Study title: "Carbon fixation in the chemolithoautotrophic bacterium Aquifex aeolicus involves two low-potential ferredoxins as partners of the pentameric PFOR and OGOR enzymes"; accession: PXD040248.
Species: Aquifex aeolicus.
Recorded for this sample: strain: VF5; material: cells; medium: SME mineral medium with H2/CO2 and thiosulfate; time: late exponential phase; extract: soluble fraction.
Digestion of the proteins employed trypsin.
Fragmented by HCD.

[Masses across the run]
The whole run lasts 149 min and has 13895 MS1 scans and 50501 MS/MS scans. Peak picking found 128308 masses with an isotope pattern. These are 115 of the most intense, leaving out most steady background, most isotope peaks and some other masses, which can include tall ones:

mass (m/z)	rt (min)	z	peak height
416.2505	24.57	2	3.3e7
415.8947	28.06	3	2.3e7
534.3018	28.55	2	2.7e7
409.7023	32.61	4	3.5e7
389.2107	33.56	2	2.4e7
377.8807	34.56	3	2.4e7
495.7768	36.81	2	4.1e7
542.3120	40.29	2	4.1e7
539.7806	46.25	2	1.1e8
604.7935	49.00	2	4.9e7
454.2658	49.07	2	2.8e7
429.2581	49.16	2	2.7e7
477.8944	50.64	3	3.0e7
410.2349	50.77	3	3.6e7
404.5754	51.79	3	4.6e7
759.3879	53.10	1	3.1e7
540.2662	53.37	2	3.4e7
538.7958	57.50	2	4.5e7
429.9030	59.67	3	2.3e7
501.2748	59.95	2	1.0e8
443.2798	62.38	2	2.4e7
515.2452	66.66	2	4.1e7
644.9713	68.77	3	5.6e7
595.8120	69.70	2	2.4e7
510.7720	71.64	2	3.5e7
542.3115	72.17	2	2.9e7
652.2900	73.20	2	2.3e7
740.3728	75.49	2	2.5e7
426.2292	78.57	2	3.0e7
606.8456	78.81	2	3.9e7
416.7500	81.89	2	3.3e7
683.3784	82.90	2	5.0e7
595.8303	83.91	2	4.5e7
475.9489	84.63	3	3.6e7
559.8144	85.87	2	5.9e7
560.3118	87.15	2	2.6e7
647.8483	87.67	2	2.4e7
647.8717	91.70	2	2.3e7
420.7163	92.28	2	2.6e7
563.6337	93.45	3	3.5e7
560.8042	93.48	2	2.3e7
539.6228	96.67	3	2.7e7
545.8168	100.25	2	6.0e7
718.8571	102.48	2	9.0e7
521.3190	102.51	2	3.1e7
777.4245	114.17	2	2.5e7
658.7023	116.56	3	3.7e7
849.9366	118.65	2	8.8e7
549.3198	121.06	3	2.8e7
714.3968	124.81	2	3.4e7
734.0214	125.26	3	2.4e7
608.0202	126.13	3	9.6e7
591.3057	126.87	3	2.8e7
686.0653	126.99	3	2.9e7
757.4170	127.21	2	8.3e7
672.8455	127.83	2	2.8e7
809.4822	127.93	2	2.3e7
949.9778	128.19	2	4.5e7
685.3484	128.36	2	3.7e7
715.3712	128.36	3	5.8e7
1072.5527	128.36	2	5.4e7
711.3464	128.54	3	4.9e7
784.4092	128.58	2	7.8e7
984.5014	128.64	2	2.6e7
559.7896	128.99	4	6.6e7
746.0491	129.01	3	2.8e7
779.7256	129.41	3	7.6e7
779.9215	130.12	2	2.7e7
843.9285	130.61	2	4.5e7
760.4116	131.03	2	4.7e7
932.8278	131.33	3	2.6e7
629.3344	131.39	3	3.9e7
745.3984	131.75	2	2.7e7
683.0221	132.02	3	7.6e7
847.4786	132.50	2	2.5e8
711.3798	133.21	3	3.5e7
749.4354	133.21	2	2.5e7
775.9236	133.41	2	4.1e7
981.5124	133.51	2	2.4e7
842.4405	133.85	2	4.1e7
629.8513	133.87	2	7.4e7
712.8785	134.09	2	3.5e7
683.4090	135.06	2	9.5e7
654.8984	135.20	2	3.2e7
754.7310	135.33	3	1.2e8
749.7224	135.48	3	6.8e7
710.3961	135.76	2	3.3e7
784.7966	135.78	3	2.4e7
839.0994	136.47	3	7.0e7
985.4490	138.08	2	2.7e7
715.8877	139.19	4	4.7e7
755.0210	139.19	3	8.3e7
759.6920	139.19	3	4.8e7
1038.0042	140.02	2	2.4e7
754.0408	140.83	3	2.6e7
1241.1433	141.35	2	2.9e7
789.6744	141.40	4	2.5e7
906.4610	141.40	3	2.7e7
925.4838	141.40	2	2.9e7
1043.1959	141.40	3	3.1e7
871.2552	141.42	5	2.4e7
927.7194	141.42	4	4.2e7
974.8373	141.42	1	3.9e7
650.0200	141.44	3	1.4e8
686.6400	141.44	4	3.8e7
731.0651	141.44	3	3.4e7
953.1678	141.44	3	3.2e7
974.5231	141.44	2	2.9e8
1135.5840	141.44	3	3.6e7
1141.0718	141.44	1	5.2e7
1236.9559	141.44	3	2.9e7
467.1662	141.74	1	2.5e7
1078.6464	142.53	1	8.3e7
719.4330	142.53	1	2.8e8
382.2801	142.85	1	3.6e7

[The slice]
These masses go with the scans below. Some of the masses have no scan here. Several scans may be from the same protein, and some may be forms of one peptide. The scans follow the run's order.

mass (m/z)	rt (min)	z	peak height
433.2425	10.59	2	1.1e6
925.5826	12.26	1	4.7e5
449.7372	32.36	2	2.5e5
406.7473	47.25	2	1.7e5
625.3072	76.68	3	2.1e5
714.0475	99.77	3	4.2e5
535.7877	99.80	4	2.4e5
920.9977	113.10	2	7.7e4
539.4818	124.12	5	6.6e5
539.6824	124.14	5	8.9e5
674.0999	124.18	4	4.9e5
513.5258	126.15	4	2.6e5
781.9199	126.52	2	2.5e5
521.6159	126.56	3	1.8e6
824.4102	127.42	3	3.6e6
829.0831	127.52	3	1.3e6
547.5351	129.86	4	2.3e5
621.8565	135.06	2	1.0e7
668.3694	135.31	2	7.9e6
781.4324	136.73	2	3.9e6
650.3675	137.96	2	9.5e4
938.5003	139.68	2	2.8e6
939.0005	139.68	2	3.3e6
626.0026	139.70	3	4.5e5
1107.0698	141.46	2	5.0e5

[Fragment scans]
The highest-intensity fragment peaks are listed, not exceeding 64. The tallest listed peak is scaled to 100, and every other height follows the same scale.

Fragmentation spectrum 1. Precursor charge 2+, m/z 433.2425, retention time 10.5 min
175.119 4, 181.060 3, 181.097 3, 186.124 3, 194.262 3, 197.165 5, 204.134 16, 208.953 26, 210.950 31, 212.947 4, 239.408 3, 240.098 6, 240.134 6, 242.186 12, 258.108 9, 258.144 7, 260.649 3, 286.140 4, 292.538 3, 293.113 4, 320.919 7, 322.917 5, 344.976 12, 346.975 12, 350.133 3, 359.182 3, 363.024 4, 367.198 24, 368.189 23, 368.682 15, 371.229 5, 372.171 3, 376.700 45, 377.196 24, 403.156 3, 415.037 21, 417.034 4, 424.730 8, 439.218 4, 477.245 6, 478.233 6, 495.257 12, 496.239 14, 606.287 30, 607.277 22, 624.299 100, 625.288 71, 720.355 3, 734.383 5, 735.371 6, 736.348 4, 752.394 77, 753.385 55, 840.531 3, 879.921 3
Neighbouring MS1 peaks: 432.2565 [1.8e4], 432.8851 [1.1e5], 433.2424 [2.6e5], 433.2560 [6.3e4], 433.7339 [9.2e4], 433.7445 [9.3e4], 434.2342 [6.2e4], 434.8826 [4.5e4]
Interpretation: IKEQYGK (secure)
Protein: 5-methylthioadenosine/S-adenosylhomocysteine deaminase (mtaD, O66851)
Peak assignments: 186.124 -> y2-H2O | 204.134 -> y2 | 240.098 -> internal EQ-H2O | 240.134 -> internal KE-H2O | 242.186 -> b2 | 258.108 -> internal EQ | 258.144 -> internal KE | 367.198 -> y3 | 368.189 -> y6-NH3(2+) | 371.229 -> b3 | 376.700 -> y6(2+) | 424.730 -> p-NH3(2+) | 477.245 -> y4-H2O | 478.233 -> y4-NH3 | 495.257 -> y4 | 606.287 -> y5-H2O | 607.277 -> y5-NH3 | 624.299 -> y5 | 734.383 -> y6-H2O | 735.371 -> y6-NH3 | 752.394 -> y6

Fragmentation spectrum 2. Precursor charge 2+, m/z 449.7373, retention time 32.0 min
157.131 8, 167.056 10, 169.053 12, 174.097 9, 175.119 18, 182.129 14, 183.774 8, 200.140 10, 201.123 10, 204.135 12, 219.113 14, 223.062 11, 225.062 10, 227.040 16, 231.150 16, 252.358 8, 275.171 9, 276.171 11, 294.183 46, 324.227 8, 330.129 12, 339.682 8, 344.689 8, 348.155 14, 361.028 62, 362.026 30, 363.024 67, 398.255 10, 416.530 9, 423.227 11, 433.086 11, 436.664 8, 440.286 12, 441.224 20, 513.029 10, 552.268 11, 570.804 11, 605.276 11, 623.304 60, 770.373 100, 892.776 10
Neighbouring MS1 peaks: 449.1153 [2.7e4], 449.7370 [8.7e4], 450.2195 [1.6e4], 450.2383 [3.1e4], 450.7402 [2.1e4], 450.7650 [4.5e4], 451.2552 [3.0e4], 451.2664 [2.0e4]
Interpretation: KFAEEFK (secure)
Protein: 5-methylthioadenosine/S-adenosylhomocysteine deaminase (mtaD, O66851)
Peak assignments: 276.171 -> b2 | 294.183 -> y2 | 330.129 -> internal AEE | 348.155 -> internal FAE | 423.227 -> y3 | 441.224 -> p-NH3(2+) | 552.268 -> y4 | 623.304 -> y5 | 770.373 -> y6

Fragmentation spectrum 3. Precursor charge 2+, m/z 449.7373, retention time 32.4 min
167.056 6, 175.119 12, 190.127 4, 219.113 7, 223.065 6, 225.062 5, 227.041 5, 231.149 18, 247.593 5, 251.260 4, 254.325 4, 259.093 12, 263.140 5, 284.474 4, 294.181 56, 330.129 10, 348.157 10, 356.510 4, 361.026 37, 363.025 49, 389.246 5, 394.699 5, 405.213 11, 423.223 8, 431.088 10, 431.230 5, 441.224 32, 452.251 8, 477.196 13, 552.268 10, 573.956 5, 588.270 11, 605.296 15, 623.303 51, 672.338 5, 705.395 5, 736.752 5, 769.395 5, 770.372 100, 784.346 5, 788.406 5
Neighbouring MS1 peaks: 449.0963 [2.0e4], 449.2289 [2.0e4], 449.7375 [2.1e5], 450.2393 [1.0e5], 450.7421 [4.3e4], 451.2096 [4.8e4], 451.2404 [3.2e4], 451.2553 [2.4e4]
Same precursor as scan 2 and at about the same time. Recurring here: scan 2's y2, y3, y4, y5 and y6.
Interpretation: KFAEEFK (secure)
Protein: 5-methylthioadenosine/S-adenosylhomocysteine deaminase (mtaD, O66851)
Peak assignments: 219.113 -> internal FA | 259.093 -> internal EE | 294.181 -> y2 | 330.129 -> internal AEE | 348.157 -> internal FAE | 405.213 -> y3-H2O | 423.223 -> y3 | 441.224 -> p-NH3(2+) | 477.196 -> internal FAEE | 552.268 -> y4 | 588.270 -> b5-NH3 | 605.296 -> b5 | 623.303 -> y5 | 770.372 -> y6

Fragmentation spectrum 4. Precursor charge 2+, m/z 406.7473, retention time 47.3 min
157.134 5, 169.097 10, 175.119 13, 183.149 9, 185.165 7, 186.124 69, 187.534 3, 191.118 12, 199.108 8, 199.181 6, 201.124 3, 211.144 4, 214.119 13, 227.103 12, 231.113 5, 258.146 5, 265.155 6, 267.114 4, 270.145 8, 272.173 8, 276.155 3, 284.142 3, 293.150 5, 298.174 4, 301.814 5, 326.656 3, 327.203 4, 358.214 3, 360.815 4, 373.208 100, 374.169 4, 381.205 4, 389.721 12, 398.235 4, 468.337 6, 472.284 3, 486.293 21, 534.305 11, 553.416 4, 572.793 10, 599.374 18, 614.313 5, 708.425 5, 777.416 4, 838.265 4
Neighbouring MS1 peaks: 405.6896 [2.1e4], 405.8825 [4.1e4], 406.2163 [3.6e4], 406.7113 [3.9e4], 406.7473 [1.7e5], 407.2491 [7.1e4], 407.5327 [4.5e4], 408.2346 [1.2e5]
Interpretation: NVLIPEK (probable)
Protein: 5-methylthioadenosine/S-adenosylhomocysteine deaminase (mtaD, O66851)
Peak assignments: 183.149 -> internal IP-CO | 186.124 -> a2 | 199.108 -> internal PE-CO | 211.144 -> internal IP | 214.119 -> b2 | 227.103 -> internal PE | 258.146 -> y2-H2O | 276.155 -> y2 | 327.203 -> b3 | 373.208 -> y3 | 398.235 -> p-NH3(2+) | 486.293 -> y4 | 599.374 -> y5

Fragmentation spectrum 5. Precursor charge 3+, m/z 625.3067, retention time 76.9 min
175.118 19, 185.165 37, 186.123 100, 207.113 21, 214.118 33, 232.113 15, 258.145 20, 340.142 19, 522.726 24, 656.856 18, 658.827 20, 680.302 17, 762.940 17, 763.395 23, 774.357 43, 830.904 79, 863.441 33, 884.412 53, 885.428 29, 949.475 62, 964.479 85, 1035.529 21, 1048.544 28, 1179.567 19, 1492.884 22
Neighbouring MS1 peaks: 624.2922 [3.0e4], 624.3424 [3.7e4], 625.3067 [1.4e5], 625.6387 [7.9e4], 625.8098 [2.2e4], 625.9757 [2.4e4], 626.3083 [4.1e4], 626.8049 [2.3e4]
Interpretation: NVLC[+57.0215]AHMVWTTEKER (secure)
Protein: 5-methylthioadenosine/S-adenosylhomocysteine deaminase (mtaD, O66851)
Peak assignments: 175.118 -> y1 | 186.123 -> a2 | 214.118 -> b2 | 258.145 -> internal EK | 340.142 -> internal AHM | 658.827 -> y10(2+) | 763.395 -> y6 | 774.357 -> y12(2+) | 830.904 -> y13(2+) | 949.475 -> y7 | 1048.544 -> y8 | 1179.567 -> y9

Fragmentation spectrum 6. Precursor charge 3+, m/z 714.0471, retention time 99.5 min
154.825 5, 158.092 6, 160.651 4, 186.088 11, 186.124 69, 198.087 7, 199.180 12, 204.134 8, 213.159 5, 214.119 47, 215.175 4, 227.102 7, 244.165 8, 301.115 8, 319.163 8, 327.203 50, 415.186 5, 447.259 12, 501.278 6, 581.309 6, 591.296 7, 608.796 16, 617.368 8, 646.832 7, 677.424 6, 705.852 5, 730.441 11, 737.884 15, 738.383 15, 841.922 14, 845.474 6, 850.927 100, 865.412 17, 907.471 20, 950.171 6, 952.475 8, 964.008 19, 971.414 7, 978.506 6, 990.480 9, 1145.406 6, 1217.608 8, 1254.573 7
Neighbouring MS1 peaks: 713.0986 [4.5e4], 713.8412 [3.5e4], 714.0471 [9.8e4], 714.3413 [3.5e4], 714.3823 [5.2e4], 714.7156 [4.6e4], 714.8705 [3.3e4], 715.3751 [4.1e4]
Interpretation: NVLIPEKEGEWDIAVKDGK (secure)
Protein: 5-methylthioadenosine/S-adenosylhomocysteine deaminase (mtaD, O66851)
Peak assignments: 186.124 -> a2 | 204.134 -> y2 | 213.159 -> internal VL | 214.119 -> b2 | 227.102 -> internal PE | 319.163 -> y3 | 327.203 -> b3 | 447.259 -> y4 | 617.368 -> y6 | 705.852 -> b12(2+) | 730.441 -> y7 | 737.884 -> y13(2+) | 738.383 -> y13(2+)+i | 841.922 -> y15-H2O(2+) | 845.474 -> y8 | 850.927 -> y15(2+) | 907.471 -> y16(2+) | 964.008 -> y17(2+) | 1217.608 -> y11

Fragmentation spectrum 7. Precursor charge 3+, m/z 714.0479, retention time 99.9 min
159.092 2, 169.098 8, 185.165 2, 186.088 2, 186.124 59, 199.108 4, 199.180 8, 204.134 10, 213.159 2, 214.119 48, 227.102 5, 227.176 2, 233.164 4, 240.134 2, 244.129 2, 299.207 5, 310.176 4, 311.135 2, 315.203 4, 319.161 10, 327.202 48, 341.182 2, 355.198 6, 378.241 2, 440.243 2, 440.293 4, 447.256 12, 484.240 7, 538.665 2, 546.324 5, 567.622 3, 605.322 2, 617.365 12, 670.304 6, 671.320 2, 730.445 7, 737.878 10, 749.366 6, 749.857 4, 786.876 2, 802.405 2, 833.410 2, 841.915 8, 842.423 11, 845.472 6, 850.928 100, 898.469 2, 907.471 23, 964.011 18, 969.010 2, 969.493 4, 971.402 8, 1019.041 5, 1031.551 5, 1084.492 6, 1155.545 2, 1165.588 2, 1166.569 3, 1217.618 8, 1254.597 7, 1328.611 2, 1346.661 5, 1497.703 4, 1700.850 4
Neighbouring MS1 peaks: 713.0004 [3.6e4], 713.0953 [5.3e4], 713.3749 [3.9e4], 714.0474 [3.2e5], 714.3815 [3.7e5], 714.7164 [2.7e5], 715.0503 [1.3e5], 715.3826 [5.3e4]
The same precursor as scan 6 and at about the same time. Recurring here: that scan's y6, y7, y8, y11, y13(2+), y15(2+), y16(2+) and y17(2+).
Interpretation: NVLIPEKEGEWDIAVKDGK (secure)
Protein: 5-methylthioadenosine/S-adenosylhomocysteine deaminase (mtaD, O66851)
Peak assignments: 159.092 -> immonium W | 185.165 -> internal VL-CO | 186.124 -> a2 | 199.108 -> internal PE-CO | 199.180 -> internal LI-CO | 204.134 -> y2 | 213.159 -> internal VL | 214.119 -> b2 | 227.102 -> internal PE | 227.176 -> internal LI | 244.129 -> internal KD | 299.207 -> a3 | 310.176 -> b3-NH3 | 319.161 -> y3 | 327.202 -> b3 | 355.198 -> internal PEK | 447.256 -> y4 | 484.240 -> internal PEKE | 546.324 -> y5 | 617.365 -> y6 | 670.304 -> internal PEKEGE | 730.445 -> y7 | 737.878 -> y13(2+) | 802.405 -> y14(2+) | 842.423 -> y15-NH3(2+) | 845.472 -> y8 | 850.928 -> y15(2+) | 898.469 -> y16-H2O(2+) | 907.471 -> y16(2+) | 964.011 -> y17(2+) | 969.010 -> b17(2+) | 1031.551 -> y9 | 1217.618 -> y11 | 1346.661 -> y12 | 1700.850 -> y15

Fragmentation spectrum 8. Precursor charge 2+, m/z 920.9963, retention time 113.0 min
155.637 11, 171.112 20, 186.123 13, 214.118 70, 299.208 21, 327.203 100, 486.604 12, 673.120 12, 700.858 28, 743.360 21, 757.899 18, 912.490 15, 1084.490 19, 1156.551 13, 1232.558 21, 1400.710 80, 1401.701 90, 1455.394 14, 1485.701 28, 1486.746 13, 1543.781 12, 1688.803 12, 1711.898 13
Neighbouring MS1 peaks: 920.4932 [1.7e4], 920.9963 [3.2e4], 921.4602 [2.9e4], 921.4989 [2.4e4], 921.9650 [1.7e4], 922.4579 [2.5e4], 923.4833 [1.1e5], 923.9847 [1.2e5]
Interpretation: NVLIPEKEGEWDIAVK isolated at M+1 (uncertain)
Protein: 5-methylthioadenosine/S-adenosylhomocysteine deaminase (mtaD, O66851), if the peptide is right
Peak assignments: 171.112 -> internal AV | 186.123 -> a2 | 214.118 -> b2 | 299.208 -> a3 | 327.203 -> b3 | 700.858 -> y12(2+) | 1400.710 -> y12

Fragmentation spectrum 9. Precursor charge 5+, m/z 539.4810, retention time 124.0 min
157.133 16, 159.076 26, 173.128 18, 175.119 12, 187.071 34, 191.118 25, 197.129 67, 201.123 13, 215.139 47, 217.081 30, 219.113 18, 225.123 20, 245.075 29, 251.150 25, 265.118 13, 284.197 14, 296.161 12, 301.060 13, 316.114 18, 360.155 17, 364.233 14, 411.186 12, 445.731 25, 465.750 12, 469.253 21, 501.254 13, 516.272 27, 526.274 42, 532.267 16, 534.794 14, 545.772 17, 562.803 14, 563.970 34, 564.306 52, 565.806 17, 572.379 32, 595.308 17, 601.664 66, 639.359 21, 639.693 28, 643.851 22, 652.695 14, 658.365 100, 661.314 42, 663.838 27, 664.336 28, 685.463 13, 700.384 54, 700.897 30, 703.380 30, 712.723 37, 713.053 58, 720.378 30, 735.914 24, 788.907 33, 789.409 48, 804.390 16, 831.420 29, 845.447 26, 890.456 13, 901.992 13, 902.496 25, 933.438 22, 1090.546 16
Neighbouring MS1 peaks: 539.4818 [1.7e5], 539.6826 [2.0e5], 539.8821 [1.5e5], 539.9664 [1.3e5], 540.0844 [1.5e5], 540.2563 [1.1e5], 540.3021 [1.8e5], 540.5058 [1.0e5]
Interpretation: ELADEYGLLLHIHVAETKEEVER (secure)
Protein: 5-methylthioadenosine/S-adenosylhomocysteine deaminase (mtaD, O66851)
Peak assignments: 159.076 -> internal AD-CO | 175.119 -> y1 | 187.071 -> internal AD | 215.139 -> a2 | 217.081 -> internal DE-CO | 225.123 -> b2-H2O | 245.075 -> internal DE | 251.150 -> internal LH | 284.197 -> internal GLL | 296.161 -> b3-H2O | 316.114 -> internal ADE | 364.233 -> internal LLH | 411.186 -> b4-H2O | 445.731 -> y7(2+) | 526.274 -> y13(3+) | 532.267 -> y4 | 545.772 -> y9(2+) | 563.970 -> y14(3+) | 564.306 -> y14(3+)+i | 595.308 -> y10(2+) | 601.664 -> y15(3+) | 639.359 -> y16(3+) | 639.693 -> y16(3+)+i | 658.365 -> y17(3+) | 661.314 -> y5 | 663.838 -> y11(2+) | 664.336 -> y11(2+)+i | 712.723 -> y18(3+) | 713.053 -> y18(3+)+i | 720.378 -> y12(2+) | 788.907 -> y13(2+) | 789.409 -> y6 | 845.447 -> y14(2+) | 890.456 -> y7 | 901.992 -> y15(2+) | 902.496 -> y15(2+)+i | 1090.546 -> y9
Likely interfering peptide: KFALNDDEILQLAK [z=3] - 572.379 -> y5 | 685.463 -> y6 | 804.390 -> b7 | 933.438 -> b8

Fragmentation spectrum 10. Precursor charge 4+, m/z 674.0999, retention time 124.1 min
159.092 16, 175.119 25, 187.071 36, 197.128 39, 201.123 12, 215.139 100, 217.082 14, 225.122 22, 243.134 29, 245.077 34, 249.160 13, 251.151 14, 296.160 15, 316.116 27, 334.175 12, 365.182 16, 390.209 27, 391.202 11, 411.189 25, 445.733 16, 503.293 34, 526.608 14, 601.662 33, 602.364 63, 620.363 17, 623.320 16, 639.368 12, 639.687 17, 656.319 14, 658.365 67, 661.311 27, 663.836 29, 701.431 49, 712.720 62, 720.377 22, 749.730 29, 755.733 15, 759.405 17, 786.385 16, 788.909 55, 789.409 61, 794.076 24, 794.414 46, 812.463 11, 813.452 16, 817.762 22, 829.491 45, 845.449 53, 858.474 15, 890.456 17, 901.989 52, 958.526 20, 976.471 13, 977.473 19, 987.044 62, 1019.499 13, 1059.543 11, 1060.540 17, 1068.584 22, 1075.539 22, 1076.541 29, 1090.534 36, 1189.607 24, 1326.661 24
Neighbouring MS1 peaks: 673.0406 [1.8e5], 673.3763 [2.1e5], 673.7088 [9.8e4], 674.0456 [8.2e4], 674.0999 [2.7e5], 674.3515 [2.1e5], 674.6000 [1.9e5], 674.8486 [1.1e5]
Same neutral mass as scan 9, at another charge and at about the same time. The peaks in common include that scan's y11(2+), y12(2+), y13(2+), y14(2+), y15(2+), y15(3+), y17(3+) and y18(3+).
Interpretation: ELADEYGLLLHIHVAETKEEVER (secure)
Protein: 5-methylthioadenosine/S-adenosylhomocysteine deaminase (mtaD, O66851)
Peak assignments: 175.119 -> y1 | 187.071 -> internal AD | 215.139 -> a2 | 217.082 -> internal DE-CO | 225.122 -> b2-H2O | 243.134 -> b2 | 245.077 -> internal DE | 251.151 -> internal LH | 296.160 -> b3-H2O | 316.116 -> internal ADE | 334.175 -> internal YGL | 411.189 -> b4-H2O | 445.733 -> y7(2+) | 601.662 -> y15(3+) | 658.365 -> y17(3+) | 661.311 -> y5 | 663.836 -> y11(2+) | 712.720 -> y18(3+) | 720.377 -> y12(2+) | 755.733 -> y19(3+) | 788.909 -> y13(2+) | 789.409 -> y6 | 794.076 -> y20(3+) | 794.414 -> y20(3+)+i | 817.762 -> y21(3+) | 845.449 -> y14(2+) | 890.456 -> y7 | 901.989 -> y15(2+) | 958.526 -> y16(2+) | 987.044 -> y17(2+) | 1019.499 -> y8 | 1068.584 -> y18(2+) | 1090.534 -> y9 | 1189.607 -> y10 | 1326.661 -> y11

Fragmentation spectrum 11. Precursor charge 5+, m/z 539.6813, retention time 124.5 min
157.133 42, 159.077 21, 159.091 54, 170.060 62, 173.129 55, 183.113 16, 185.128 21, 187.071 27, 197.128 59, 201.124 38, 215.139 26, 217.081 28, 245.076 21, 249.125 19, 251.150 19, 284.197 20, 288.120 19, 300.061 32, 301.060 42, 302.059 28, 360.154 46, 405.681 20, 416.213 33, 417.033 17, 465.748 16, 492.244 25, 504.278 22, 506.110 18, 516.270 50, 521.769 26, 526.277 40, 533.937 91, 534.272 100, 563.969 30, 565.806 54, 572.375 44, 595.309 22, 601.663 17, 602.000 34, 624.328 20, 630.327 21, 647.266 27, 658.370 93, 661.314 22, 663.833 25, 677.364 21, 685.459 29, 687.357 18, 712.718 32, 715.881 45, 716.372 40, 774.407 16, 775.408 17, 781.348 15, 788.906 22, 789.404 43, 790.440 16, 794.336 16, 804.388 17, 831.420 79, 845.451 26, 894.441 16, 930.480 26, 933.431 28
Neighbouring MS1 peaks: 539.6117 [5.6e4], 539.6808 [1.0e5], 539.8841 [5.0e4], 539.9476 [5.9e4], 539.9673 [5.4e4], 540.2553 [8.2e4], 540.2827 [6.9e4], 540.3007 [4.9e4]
Interpretation: ELADEYGLLLHIHVAETKEEVER isolated at M+1 (favoured)
Protein: 5-methylthioadenosine/S-adenosylhomocysteine deaminase (mtaD, O66851), if the peptide is right
Peak assignments: 215.139 -> a2 | 526.277 -> y13(3+) | 563.969 -> y14(3+) | 595.309 -> y10(2+) | 601.663 -> y15(3+) | 602.000 -> y15(3+)+i | 658.370 -> y17(3+) | 661.314 -> y5 | 663.833 -> y11(2+) | 712.718 -> y18(3+) | 788.906 -> y13(2+) | 789.404 -> y6 | 845.451 -> y14(2+)

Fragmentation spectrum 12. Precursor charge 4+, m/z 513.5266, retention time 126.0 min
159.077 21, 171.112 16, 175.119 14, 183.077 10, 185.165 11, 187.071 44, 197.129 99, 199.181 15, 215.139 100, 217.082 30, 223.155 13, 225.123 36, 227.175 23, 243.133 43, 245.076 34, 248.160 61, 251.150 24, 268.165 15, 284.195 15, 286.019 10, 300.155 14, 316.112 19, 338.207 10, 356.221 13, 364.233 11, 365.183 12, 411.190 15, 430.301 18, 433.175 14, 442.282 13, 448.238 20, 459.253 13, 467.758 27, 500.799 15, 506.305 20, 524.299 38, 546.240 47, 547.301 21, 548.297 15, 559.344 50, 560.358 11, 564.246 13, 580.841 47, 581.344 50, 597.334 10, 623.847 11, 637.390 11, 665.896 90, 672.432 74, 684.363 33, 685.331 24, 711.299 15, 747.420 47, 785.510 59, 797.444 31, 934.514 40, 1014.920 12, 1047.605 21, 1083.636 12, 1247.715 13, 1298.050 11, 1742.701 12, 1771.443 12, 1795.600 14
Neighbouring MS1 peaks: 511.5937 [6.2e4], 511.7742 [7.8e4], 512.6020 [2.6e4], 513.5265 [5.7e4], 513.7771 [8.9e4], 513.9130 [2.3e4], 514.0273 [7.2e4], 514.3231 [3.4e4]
Compared with scan 9, the neutral mass is about 642.29 Da lighter. Shifted by that mass, divided by the ion's charge: scan 9's y7 to 248.160 (y2 here), y13(2+) to 467.758 (y8(2+) here), y14(2+) to 524.299 (y9(2+) here), y15(2+) to 580.841 (y10(2+) here).
Interpretation: ELADEYGLLLHIHVAETK (secure)
Protein: 5-methylthioadenosine/S-adenosylhomocysteine deaminase (mtaD, O66851)
Peak assignments: 159.077 -> internal AD-CO | 171.112 -> internal GL | 187.071 -> internal AD | 199.181 -> internal LL-CO | 215.139 -> a2 | 217.082 -> internal DE-CO | 223.155 -> internal LH-CO | 225.123 -> b2-H2O | 227.175 -> internal LL | 243.133 -> b2 | 245.076 -> internal DE | 248.160 -> y2 | 251.150 -> internal LH | 284.195 -> internal GLL | 300.155 -> internal LAD | 316.112 -> internal ADE | 364.233 -> internal LLH | 411.190 -> b4-H2O | 448.238 -> y4 | 459.253 -> y8-NH3(2+) | 467.758 -> y8(2+) | 524.299 -> y9(2+) | 547.301 -> y5 | 580.841 -> y10(2+) | 581.344 -> y10(2+)+i | 637.390 -> y11(2+) | 665.896 -> y12(2+) | 684.363 -> y6 | 747.420 -> y13(2+) | 797.444 -> y7 | 934.514 -> y8 | 1047.605 -> y9
Likely interfering peptide: ELIIELGLK [z=2] - 430.301 -> y4 | 559.344 -> y5 | 672.432 -> y6 | 785.510 -> y7

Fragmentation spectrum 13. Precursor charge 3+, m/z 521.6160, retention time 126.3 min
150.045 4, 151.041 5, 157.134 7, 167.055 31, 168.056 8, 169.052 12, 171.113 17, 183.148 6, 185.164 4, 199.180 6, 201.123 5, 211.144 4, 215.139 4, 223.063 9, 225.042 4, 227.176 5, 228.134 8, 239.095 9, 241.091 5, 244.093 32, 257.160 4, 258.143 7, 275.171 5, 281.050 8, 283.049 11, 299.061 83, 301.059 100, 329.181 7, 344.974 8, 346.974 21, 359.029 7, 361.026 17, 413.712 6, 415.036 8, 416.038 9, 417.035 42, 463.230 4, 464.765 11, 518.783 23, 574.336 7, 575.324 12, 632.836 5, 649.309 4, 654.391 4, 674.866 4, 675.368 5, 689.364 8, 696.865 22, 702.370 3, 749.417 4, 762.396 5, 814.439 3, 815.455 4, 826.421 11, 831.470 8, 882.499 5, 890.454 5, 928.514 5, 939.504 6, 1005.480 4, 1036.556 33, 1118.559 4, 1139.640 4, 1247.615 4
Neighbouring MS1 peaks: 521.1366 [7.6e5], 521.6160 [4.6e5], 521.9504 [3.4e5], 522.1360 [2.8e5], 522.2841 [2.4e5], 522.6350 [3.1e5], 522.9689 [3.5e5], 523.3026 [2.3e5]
Interpretation: GLGADLPLHDWLQK (secure)
Protein: 5-methylthioadenosine/S-adenosylhomocysteine deaminase (mtaD, O66851)
Peak assignments: 171.113 -> b2 | 228.134 -> b3 | 244.093 -> internal GAD | 257.160 -> y2-H2O | 258.143 -> y2-NH3 | 275.171 -> y2 | 413.712 -> y6(2+) | 463.230 -> internal PLHD | 518.783 -> y8(2+) | 574.336 -> y4 | 575.324 -> y9(2+) | 632.836 -> y10(2+) | 649.309 -> internal PLHDW | 689.364 -> y5 | 696.865 -> y12(2+) | 762.396 -> internal PLHDWL | 826.421 -> y6 | 939.504 -> y7 | 1036.556 -> y8

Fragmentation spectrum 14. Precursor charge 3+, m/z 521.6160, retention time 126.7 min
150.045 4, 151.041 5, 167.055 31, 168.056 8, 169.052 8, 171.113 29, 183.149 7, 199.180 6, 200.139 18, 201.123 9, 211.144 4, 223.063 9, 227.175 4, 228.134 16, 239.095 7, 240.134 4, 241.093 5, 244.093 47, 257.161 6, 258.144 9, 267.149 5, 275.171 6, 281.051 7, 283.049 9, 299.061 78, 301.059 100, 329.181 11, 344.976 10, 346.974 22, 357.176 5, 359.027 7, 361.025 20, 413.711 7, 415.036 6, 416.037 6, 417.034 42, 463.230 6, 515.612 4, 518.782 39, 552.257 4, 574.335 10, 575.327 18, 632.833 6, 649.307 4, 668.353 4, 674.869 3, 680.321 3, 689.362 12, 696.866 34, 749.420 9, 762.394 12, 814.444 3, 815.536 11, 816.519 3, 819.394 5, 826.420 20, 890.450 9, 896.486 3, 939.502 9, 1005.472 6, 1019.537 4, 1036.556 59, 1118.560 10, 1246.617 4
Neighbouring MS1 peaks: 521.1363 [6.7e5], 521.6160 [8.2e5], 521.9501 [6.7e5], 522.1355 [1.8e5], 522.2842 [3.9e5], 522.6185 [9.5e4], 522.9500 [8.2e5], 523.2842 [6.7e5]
Same precursor as scan 13 and at about the same time. The peaks in common include that scan's y6, y6(2+), y7, y8, y8(2+), y9(2+), y10(2+) and y12(2+).
Interpretation: GLGADLPLHDWLQK (secure)
Protein: 5-methylthioadenosine/S-adenosylhomocysteine deaminase (mtaD, O66851)
Peak assignments: 171.113 -> b2 | 200.139 -> a3 | 228.134 -> b3 | 244.093 -> internal GAD | 257.161 -> y2-H2O | 258.144 -> y2-NH3 | 275.171 -> y2 | 357.176 -> internal LGAD | 413.711 -> y6(2+) | 463.230 -> internal PLHD | 515.612 -> p-H2O(3+) | 518.782 -> y8(2+) | 552.257 -> internal LHDW | 574.335 -> y4 | 575.327 -> y9(2+) | 632.833 -> y10(2+) | 649.307 -> internal PLHDW | 668.353 -> y11(2+) | 689.362 -> y5 | 696.866 -> y12(2+) | 762.394 -> internal PLHDWL | 826.420 -> y6 | 939.502 -> y7 | 1019.537 -> y8-NH3 | 1036.556 -> y8

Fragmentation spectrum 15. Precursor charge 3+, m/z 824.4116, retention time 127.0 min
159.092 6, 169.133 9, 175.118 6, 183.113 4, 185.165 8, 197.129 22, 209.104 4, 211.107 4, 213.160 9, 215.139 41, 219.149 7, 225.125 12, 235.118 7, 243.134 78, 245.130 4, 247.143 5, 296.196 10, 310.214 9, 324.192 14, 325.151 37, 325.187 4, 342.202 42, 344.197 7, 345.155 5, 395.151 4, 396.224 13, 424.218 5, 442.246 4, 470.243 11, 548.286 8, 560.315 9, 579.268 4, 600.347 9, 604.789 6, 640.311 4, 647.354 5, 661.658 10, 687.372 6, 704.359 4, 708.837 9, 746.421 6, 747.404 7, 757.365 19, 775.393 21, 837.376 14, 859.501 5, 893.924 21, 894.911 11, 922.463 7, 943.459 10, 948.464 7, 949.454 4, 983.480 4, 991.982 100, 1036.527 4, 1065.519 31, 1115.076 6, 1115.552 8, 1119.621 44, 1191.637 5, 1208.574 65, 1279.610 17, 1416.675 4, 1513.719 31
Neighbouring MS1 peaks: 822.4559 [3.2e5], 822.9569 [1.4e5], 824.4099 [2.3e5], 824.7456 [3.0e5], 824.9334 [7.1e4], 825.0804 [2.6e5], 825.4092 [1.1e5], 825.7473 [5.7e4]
Interpretation: ELVFPVIC[+57.0215]PHAPYTC[+57.0215]SPNTLR (secure)
Protein: 5-methylthioadenosine/S-adenosylhomocysteine deaminase (mtaD, O66851)
Peak assignments: 169.133 -> internal PV-CO | 175.118 -> y1 | 185.165 -> internal LV-CO | 197.129 -> internal PV | 209.104 -> internal HA | 213.160 -> internal LV | 215.139 -> a2 | 219.149 -> internal VF-CO | 225.125 -> b2-H2O | 235.118 -> internal PH | 243.134 -> b2 | 245.130 -> internal FP | 247.143 -> internal VF | 310.214 -> internal PVI | 324.192 -> b3-H2O | 342.202 -> b3 | 344.197 -> y6(2+) | 395.151 -> internal C[+57.0215]PH | 470.243 -> internal PVIC[+57.0215] | 600.347 -> y5 | 604.789 -> y10(2+) | 640.311 -> y11(2+) | 687.372 -> y6 | 704.359 -> internal PVIC[+57.0215]PH | 708.837 -> y12(2+) | 757.365 -> y13(2+) | 837.376 -> y14(2+) | 893.924 -> y15(2+) | 943.459 -> y16(2+) | 948.464 -> y8 | 983.480 -> y17-NH3(2+) | 991.982 -> y17(2+) | 1065.519 -> y18(2+) | 1208.574 -> y10 | 1279.610 -> y11 | 1416.675 -> y12 | 1513.719 -> y13

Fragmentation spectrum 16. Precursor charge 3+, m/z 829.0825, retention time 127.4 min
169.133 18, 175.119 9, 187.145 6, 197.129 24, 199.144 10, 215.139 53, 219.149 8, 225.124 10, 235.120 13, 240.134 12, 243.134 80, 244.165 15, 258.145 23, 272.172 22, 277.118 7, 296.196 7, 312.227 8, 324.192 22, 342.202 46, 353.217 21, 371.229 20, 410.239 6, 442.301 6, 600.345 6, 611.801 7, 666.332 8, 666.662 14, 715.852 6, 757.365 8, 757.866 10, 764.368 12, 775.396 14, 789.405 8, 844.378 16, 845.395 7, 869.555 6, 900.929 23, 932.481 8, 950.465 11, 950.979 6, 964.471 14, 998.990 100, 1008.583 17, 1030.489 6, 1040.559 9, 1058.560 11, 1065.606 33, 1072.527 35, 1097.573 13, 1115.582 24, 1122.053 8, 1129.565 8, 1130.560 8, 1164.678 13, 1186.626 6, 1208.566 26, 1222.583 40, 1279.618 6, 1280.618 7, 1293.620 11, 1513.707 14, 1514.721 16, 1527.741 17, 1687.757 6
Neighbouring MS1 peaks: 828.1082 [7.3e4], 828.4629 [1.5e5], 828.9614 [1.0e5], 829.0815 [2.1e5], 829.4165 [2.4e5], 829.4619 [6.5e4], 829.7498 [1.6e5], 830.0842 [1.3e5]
Relative to scan 15, the neutral mass is about 14.01 Da heavier. The peaks in common include scan 15's b2, b3, y1 and y5. Shifted by that mass, divided by the ion's charge: that scan's y10 to 1222.583, y10(2+) to 611.801, y11 to 1293.620, y12(2+) to 715.852, y13 to 1527.741.
Interpretation: ELVFPVIC[+57.0215]PHAPYTC[+71.0371]SPNTLR (favoured)
Protein: 5-methylthioadenosine/S-adenosylhomocysteine deaminase (mtaD, O66851), if the peptide is right
Peak assignments: 169.133 -> internal PV-CO | 175.119 -> y1 | 197.129 -> internal PV | 215.139 -> a2 | 225.124 -> b2-H2O | 235.120 -> internal PH | 243.134 -> b2 | 324.192 -> b3-H2O | 342.202 -> b3 | 600.345 -> y5 | 611.801 -> y10(2+) | 715.852 -> y12(2+) | 764.368 -> y13(2+) | 844.378 -> y14(2+) | 900.929 -> y15(2+) | 950.465 -> y16(2+) | 998.990 -> y17(2+) | 1072.527 -> y18(2+) | 1122.053 -> y19(2+) | 1222.583 -> y10 | 1293.620 -> y11 | 1527.741 -> y13 | 1687.757 -> y14

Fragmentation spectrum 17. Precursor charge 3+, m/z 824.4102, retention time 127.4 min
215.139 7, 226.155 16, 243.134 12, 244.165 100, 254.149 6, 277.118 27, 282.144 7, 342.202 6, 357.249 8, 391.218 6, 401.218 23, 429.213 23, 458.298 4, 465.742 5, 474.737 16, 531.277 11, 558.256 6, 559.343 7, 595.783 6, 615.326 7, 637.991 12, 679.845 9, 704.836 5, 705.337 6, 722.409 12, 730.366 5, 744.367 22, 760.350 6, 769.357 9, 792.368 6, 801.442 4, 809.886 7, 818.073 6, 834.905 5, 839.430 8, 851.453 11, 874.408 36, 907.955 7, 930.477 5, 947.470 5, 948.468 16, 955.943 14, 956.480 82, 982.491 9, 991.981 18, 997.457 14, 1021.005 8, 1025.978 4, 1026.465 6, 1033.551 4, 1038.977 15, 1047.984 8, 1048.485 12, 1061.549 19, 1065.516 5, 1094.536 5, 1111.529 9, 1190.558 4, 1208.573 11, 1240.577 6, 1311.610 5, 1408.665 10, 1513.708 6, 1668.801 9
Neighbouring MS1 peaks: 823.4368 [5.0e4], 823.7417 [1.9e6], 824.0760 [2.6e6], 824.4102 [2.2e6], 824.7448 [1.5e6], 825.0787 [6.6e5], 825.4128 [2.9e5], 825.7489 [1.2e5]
Same precursor as scan 15 and at about the same time. The peaks in common include scan 15's b2, b3, y10, y13, y17(2+) and y18(2+).
Interpretation: ELVFPVIC[+57.0215]PHAPYTC[+57.0215]SPNTLR (probable)
Protein: 5-methylthioadenosine/S-adenosylhomocysteine deaminase (mtaD, O66851)
Peak assignments: 215.139 -> a2 | 243.134 -> b2 | 342.202 -> b3 | 474.737 -> y8(2+) | 595.783 -> y10-H2O(2+) | 991.981 -> y17(2+) | 1065.516 -> y18(2+) | 1111.529 -> y9 | 1190.558 -> y10-H2O | 1208.573 -> y10 | 1513.708 -> y13

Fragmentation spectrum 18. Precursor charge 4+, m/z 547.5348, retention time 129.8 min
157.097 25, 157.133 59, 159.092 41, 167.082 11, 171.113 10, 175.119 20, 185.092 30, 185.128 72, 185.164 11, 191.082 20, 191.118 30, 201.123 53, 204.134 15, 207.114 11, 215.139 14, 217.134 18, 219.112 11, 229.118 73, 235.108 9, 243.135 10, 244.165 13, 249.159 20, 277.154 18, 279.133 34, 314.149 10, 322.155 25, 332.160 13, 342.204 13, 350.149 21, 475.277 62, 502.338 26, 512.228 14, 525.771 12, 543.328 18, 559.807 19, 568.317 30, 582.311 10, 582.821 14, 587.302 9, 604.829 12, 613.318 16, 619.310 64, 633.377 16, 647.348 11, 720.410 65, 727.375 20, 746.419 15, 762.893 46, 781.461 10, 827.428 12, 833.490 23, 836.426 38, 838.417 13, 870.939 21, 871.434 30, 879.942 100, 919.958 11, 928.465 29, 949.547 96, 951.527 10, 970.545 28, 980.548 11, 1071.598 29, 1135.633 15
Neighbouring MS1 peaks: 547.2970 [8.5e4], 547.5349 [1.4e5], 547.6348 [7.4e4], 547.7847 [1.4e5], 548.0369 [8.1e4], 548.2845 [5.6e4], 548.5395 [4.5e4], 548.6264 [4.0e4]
Interpretation: IAFPSFANMHTHISMTLLR (secure)
Protein: 5-methylthioadenosine/S-adenosylhomocysteine deaminase (mtaD, O66851)
Peak assignments: 157.097 -> internal PS-CO | 157.133 -> a2 | 167.082 -> internal PS-H2O | 175.119 -> y1 | 185.092 -> internal PS | 185.128 -> b2 | 191.118 -> internal AF-CO | 201.123 -> internal IS | 207.114 -> internal SF-CO | 215.139 -> internal TL | 219.112 -> internal AF | 235.108 -> internal SF | 314.149 -> internal FPS-H2O | 332.160 -> internal FPS | 502.338 -> y4 | 604.829 -> y10(2+) | 619.310 -> y16(3+) | 633.377 -> y5 | 720.410 -> y6 | 727.375 -> y12(2+) | 762.893 -> y13(2+) | 827.428 -> y14-H2O(2+) | 833.490 -> y7 | 836.426 -> y14(2+) | 870.939 -> y15-H2O(2+) | 871.434 -> y15-NH3(2+) | 879.942 -> y15(2+) | 919.958 -> y16-NH3(2+) | 928.465 -> y16(2+) | 970.545 -> y8 | 1071.598 -> y9

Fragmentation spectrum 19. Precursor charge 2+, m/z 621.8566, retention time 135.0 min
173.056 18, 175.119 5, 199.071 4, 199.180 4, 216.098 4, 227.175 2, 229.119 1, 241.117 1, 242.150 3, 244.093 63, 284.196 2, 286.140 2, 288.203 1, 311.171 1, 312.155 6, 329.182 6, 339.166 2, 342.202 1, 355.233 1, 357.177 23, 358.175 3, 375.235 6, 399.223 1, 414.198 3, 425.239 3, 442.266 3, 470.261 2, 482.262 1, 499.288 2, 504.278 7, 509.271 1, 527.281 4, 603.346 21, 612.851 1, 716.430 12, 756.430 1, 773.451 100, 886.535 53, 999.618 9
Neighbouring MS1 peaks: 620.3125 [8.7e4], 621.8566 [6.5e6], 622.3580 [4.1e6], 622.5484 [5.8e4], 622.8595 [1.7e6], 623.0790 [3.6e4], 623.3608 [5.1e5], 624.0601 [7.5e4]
Interpretation: DGALLGIVESIR (secure)
Protein: 5-methylthioadenosine/S-adenosylhomocysteine deaminase (mtaD, O66851)
Peak assignments: 173.056 -> b2 | 175.119 -> y1 | 199.180 -> internal LL-CO | 216.098 -> a3 | 227.175 -> internal LL | 229.119 -> internal VE | 242.150 -> internal GAL | 244.093 -> b3 | 284.196 -> internal LLG | 288.203 -> y2 | 329.182 -> a4 | 339.166 -> b4-H2O | 342.202 -> internal IVE | 355.233 -> internal GALL | 357.177 -> b4 | 375.235 -> y3 | 399.223 -> internal GIVE | 442.266 -> a5 | 470.261 -> b5 | 499.288 -> a6 | 504.278 -> y4 | 509.271 -> b6-H2O | 527.281 -> b6 | 603.346 -> y5 | 612.851 -> p-H2O(2+) | 716.430 -> y6 | 756.430 -> y7-NH3 | 773.451 -> y7 | 886.535 -> y8 | 999.618 -> y9

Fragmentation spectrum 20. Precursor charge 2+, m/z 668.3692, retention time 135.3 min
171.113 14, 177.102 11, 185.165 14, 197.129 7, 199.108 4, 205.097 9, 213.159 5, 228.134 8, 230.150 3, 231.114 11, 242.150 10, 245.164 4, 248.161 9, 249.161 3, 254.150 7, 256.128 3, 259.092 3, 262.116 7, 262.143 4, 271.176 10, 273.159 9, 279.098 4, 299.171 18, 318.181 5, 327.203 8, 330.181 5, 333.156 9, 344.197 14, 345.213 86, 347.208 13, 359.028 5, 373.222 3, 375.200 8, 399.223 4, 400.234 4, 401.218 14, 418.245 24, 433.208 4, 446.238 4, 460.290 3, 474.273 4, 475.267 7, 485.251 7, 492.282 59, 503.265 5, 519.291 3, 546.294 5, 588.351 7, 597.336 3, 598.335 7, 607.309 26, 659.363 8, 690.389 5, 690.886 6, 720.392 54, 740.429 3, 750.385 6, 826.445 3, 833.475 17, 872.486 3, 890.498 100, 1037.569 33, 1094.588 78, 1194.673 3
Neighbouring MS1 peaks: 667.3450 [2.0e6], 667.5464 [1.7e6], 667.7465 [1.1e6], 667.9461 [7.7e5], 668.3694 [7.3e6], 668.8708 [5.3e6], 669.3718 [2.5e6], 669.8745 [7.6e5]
Interpretation: AGLGFGILDFPTK (secure)
Protein: 5-methylthioadenosine/S-adenosylhomocysteine deaminase (mtaD, O66851)
Peak assignments: 171.113 -> internal GL | 177.102 -> internal GF-CO | 199.108 -> internal PT | 205.097 -> internal GF | 228.134 -> internal GLG | 230.150 -> y2-H2O | 242.150 -> b3 | 248.161 -> y2 | 262.116 -> internal GFG | 271.176 -> a4 | 299.171 -> b4 | 318.181 -> internal LGF | 327.203 -> y3-H2O | 345.213 -> y3 | 375.200 -> internal GLGF | 399.223 -> internal GILD | 418.245 -> a5 | 446.238 -> b5 | 474.273 -> y4-H2O | 475.267 -> a6 | 485.251 -> b6-H2O | 492.282 -> y4 | 503.265 -> b6 | 519.291 -> y9(2+) | 598.335 -> b7-H2O | 607.309 -> y5 | 659.363 -> p-H2O(2+) | 720.392 -> y6 | 826.445 -> b9-H2O | 833.475 -> y7 | 872.486 -> y8-H2O | 890.498 -> y8 | 1037.569 -> y9 | 1094.588 -> y10

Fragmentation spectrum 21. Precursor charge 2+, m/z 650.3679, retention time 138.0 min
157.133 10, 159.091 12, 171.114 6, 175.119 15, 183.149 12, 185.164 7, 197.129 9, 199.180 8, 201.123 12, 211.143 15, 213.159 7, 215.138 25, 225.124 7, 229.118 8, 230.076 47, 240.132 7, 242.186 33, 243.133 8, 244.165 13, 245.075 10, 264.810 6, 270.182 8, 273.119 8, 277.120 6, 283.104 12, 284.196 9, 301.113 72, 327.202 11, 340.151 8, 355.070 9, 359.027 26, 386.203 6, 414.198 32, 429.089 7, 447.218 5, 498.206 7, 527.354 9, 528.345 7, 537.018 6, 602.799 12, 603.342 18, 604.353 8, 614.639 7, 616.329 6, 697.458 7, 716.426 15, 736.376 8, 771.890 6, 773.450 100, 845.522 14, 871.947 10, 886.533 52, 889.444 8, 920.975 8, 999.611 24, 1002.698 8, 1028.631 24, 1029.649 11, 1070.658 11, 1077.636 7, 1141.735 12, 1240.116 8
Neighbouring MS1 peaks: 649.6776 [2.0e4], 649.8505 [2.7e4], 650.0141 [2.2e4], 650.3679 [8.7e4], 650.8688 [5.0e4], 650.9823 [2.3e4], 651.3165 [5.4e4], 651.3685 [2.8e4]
Interpretation: [+57.0215]-DGALLGIVESIR (uncertain); or D[+57.0215]GALLGIVESIR (outside chance)
The fragments leave the site open.
Protein: 5-methylthioadenosine/S-adenosylhomocysteine deaminase (mtaD, O66851), if the peptide is right
Peak assignments, taking the likeliest candidate: 171.114 -> internal LG | 175.119 -> y1 | 185.164 -> internal IV-CO | 201.123 -> internal SI | 213.159 -> internal IV | 229.118 -> internal VE | 230.076 -> b2 | 270.182 -> internal GIV | 273.119 -> a3 | 283.104 -> b3-H2O | 284.196 -> internal LLG | 301.113 -> b3 | 386.203 -> a4 | 414.198 -> b4 | 603.342 -> y5 | 716.426 -> y6 | 773.450 -> y7 | 886.533 -> y8 | 999.611 -> y9 | 1070.658 -> y10

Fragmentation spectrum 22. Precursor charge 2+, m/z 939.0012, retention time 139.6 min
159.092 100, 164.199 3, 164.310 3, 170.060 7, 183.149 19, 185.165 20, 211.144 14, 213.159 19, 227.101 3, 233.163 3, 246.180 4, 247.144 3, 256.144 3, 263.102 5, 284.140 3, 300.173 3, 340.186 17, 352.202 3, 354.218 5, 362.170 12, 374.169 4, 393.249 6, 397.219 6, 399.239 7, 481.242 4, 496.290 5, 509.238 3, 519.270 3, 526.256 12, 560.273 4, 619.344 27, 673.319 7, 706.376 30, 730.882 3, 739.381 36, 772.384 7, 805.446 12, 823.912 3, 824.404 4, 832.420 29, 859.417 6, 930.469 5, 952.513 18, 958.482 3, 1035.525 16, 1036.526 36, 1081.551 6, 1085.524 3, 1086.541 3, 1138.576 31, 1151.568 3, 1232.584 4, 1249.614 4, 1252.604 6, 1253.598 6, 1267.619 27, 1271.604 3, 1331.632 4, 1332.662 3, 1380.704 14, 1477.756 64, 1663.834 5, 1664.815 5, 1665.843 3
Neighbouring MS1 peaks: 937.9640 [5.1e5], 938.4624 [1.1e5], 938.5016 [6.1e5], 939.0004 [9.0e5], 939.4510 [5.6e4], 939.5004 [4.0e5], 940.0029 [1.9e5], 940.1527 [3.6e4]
Interpretation: VIWPLEGEFVSPEFVK isolated at M+1 (secure)
Protein: 5-methylthioadenosine/S-adenosylhomocysteine deaminase (mtaD, O66851)
Peak assignments: 159.092 -> immonium W | 183.149 -> internal PL-CO | 185.165 -> a2 | 211.144 -> internal PL | 213.159 -> b2 | 227.101 -> internal PE | 246.180 -> y2 | 247.144 -> internal FV | 256.144 -> internal WP-CO | 284.140 -> internal WP | 300.173 -> internal IW | 340.186 -> internal PLE | 374.169 -> internal PEF | 393.249 -> y3 | 399.239 -> b3 | 496.290 -> b4 | 619.344 -> y5 | 673.319 -> internal PLEGEF | 706.376 -> y6 | 739.381 -> y13(2+) | 805.446 -> y7 | 823.912 -> y14-NH3(2+) | 832.420 -> y14(2+) | 952.513 -> y8 | 1081.551 -> y9 | 1138.576 -> y10 | 1249.614 -> y11-H2O | 1267.619 -> y11 | 1380.704 -> y12 | 1477.756 -> y13 | 1663.834 -> y14

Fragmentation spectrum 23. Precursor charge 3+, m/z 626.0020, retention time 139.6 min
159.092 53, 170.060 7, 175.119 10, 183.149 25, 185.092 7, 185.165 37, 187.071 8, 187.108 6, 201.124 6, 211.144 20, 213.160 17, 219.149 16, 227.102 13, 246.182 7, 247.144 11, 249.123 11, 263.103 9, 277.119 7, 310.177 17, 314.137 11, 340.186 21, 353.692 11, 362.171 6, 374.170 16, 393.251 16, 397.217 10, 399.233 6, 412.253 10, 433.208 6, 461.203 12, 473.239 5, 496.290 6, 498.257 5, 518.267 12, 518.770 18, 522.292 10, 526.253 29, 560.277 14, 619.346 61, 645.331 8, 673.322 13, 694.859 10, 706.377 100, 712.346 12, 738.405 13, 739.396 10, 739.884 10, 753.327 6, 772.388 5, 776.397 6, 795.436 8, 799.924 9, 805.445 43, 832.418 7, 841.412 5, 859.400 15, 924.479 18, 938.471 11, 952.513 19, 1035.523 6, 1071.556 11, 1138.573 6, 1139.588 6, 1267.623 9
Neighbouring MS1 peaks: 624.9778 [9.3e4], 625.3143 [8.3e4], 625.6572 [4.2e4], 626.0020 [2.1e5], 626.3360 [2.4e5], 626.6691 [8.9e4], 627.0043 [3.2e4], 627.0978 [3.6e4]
Interpretation: VIWPLEGEFVSPEFVK (secure)
Protein: 5-methylthioadenosine/S-adenosylhomocysteine deaminase (mtaD, O66851)
Peak assignments: 159.092 -> immonium W | 183.149 -> internal PL-CO | 185.092 -> internal SP | 185.165 -> a2 | 187.071 -> internal EG | 187.108 -> internal VS | 211.144 -> internal PL | 213.160 -> b2 | 219.149 -> internal FV-CO | 227.102 -> internal PE | 246.182 -> y2 | 247.144 -> internal FV | 249.123 -> internal EF-CO | 277.119 -> internal EF | 310.177 -> y5(2+) | 314.137 -> internal SPE | 340.186 -> internal PLE | 353.692 -> y6(2+) | 374.170 -> internal PEF | 393.251 -> y3 | 399.233 -> b3 | 433.208 -> internal GEFV | 461.203 -> internal SPEF | 473.239 -> internal PEFV | 496.290 -> b4 | 522.292 -> y4 | 526.253 -> internal PLEGE | 619.346 -> y5 | 673.322 -> internal PLEGEF | 706.377 -> y6 | 738.405 -> b6 | 739.396 -> y13(2+) | 795.436 -> b7 | 805.445 -> y7 | 832.418 -> y14(2+) | 924.479 -> b8 | 952.513 -> y8 | 1071.556 -> b9 | 1138.573 -> y10 | 1267.623 -> y11

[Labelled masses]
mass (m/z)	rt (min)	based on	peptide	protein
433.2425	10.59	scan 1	IKEQYGK	mtaD
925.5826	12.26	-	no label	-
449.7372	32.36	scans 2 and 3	KFAEEFK	mtaD
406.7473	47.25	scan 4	NVLIPEK	mtaD
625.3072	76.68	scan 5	NVLC[+57.0215]AHMVWTTEKER	mtaD
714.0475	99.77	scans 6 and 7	NVLIPEKEGEWDIAVKDGK	mtaD
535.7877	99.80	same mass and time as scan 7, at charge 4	NVLIPEKEGEWDIAVKDGK	mtaD
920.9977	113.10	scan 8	NVLIPEKEGEWDIAVK isolated at M+1 (uncertain)	mtaD, if the peptide is right
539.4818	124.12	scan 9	ELADEYGLLLHIHVAETKEEVER	mtaD
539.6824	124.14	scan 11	ELADEYGLLLHIHVAETKEEVER isolated at M+1 (uncertain)	mtaD, if the peptide is right
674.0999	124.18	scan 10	ELADEYGLLLHIHVAETKEEVER	mtaD
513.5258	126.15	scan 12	ELADEYGLLLHIHVAETK	mtaD
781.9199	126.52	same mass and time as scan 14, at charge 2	GLGADLPLHDWLQK	mtaD
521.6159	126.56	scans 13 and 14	GLGADLPLHDWLQK	mtaD
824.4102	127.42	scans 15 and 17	ELVFPVIC[+57.0215]PHAPYTC[+57.0215]SPNTLR	mtaD
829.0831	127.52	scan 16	ELVFPVIC[+57.0215]PHAPYTC[+71.0371]SPNTLR (uncertain)	mtaD, if the peptide is right
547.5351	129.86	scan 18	IAFPSFANMHTHISMTLLR	mtaD
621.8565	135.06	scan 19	DGALLGIVESIR	mtaD
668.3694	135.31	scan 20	AGLGFGILDFPTK	mtaD
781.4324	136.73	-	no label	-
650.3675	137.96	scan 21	[+57.0215]-DGALLGIVESIR (only a guess)	mtaD, if the peptide is right
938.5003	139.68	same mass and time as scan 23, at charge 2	VIWPLEGEFVSPEFVK	mtaD
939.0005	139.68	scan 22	VIWPLEGEFVSPEFVK isolated at M+1	mtaD
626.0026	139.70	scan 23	VIWPLEGEFVSPEFVK	mtaD
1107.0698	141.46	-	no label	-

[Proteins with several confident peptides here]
- Scans 1, 2, 3, 4, 5, 6, 7, 9, 10, 12, 13, 14, 15, 17, 18, 19, 20, 22 and 23: 13 peptides of 5-methylthioadenosine/S-adenosylhomocysteine deaminase (mtaD, O66851). These scans cover residues 10-28, 50-110, 137-149, 163-169, 172-192, 196-225 and 240-254 of its 430 residues. Scans 8, 11, 16 and 21 may belong here too.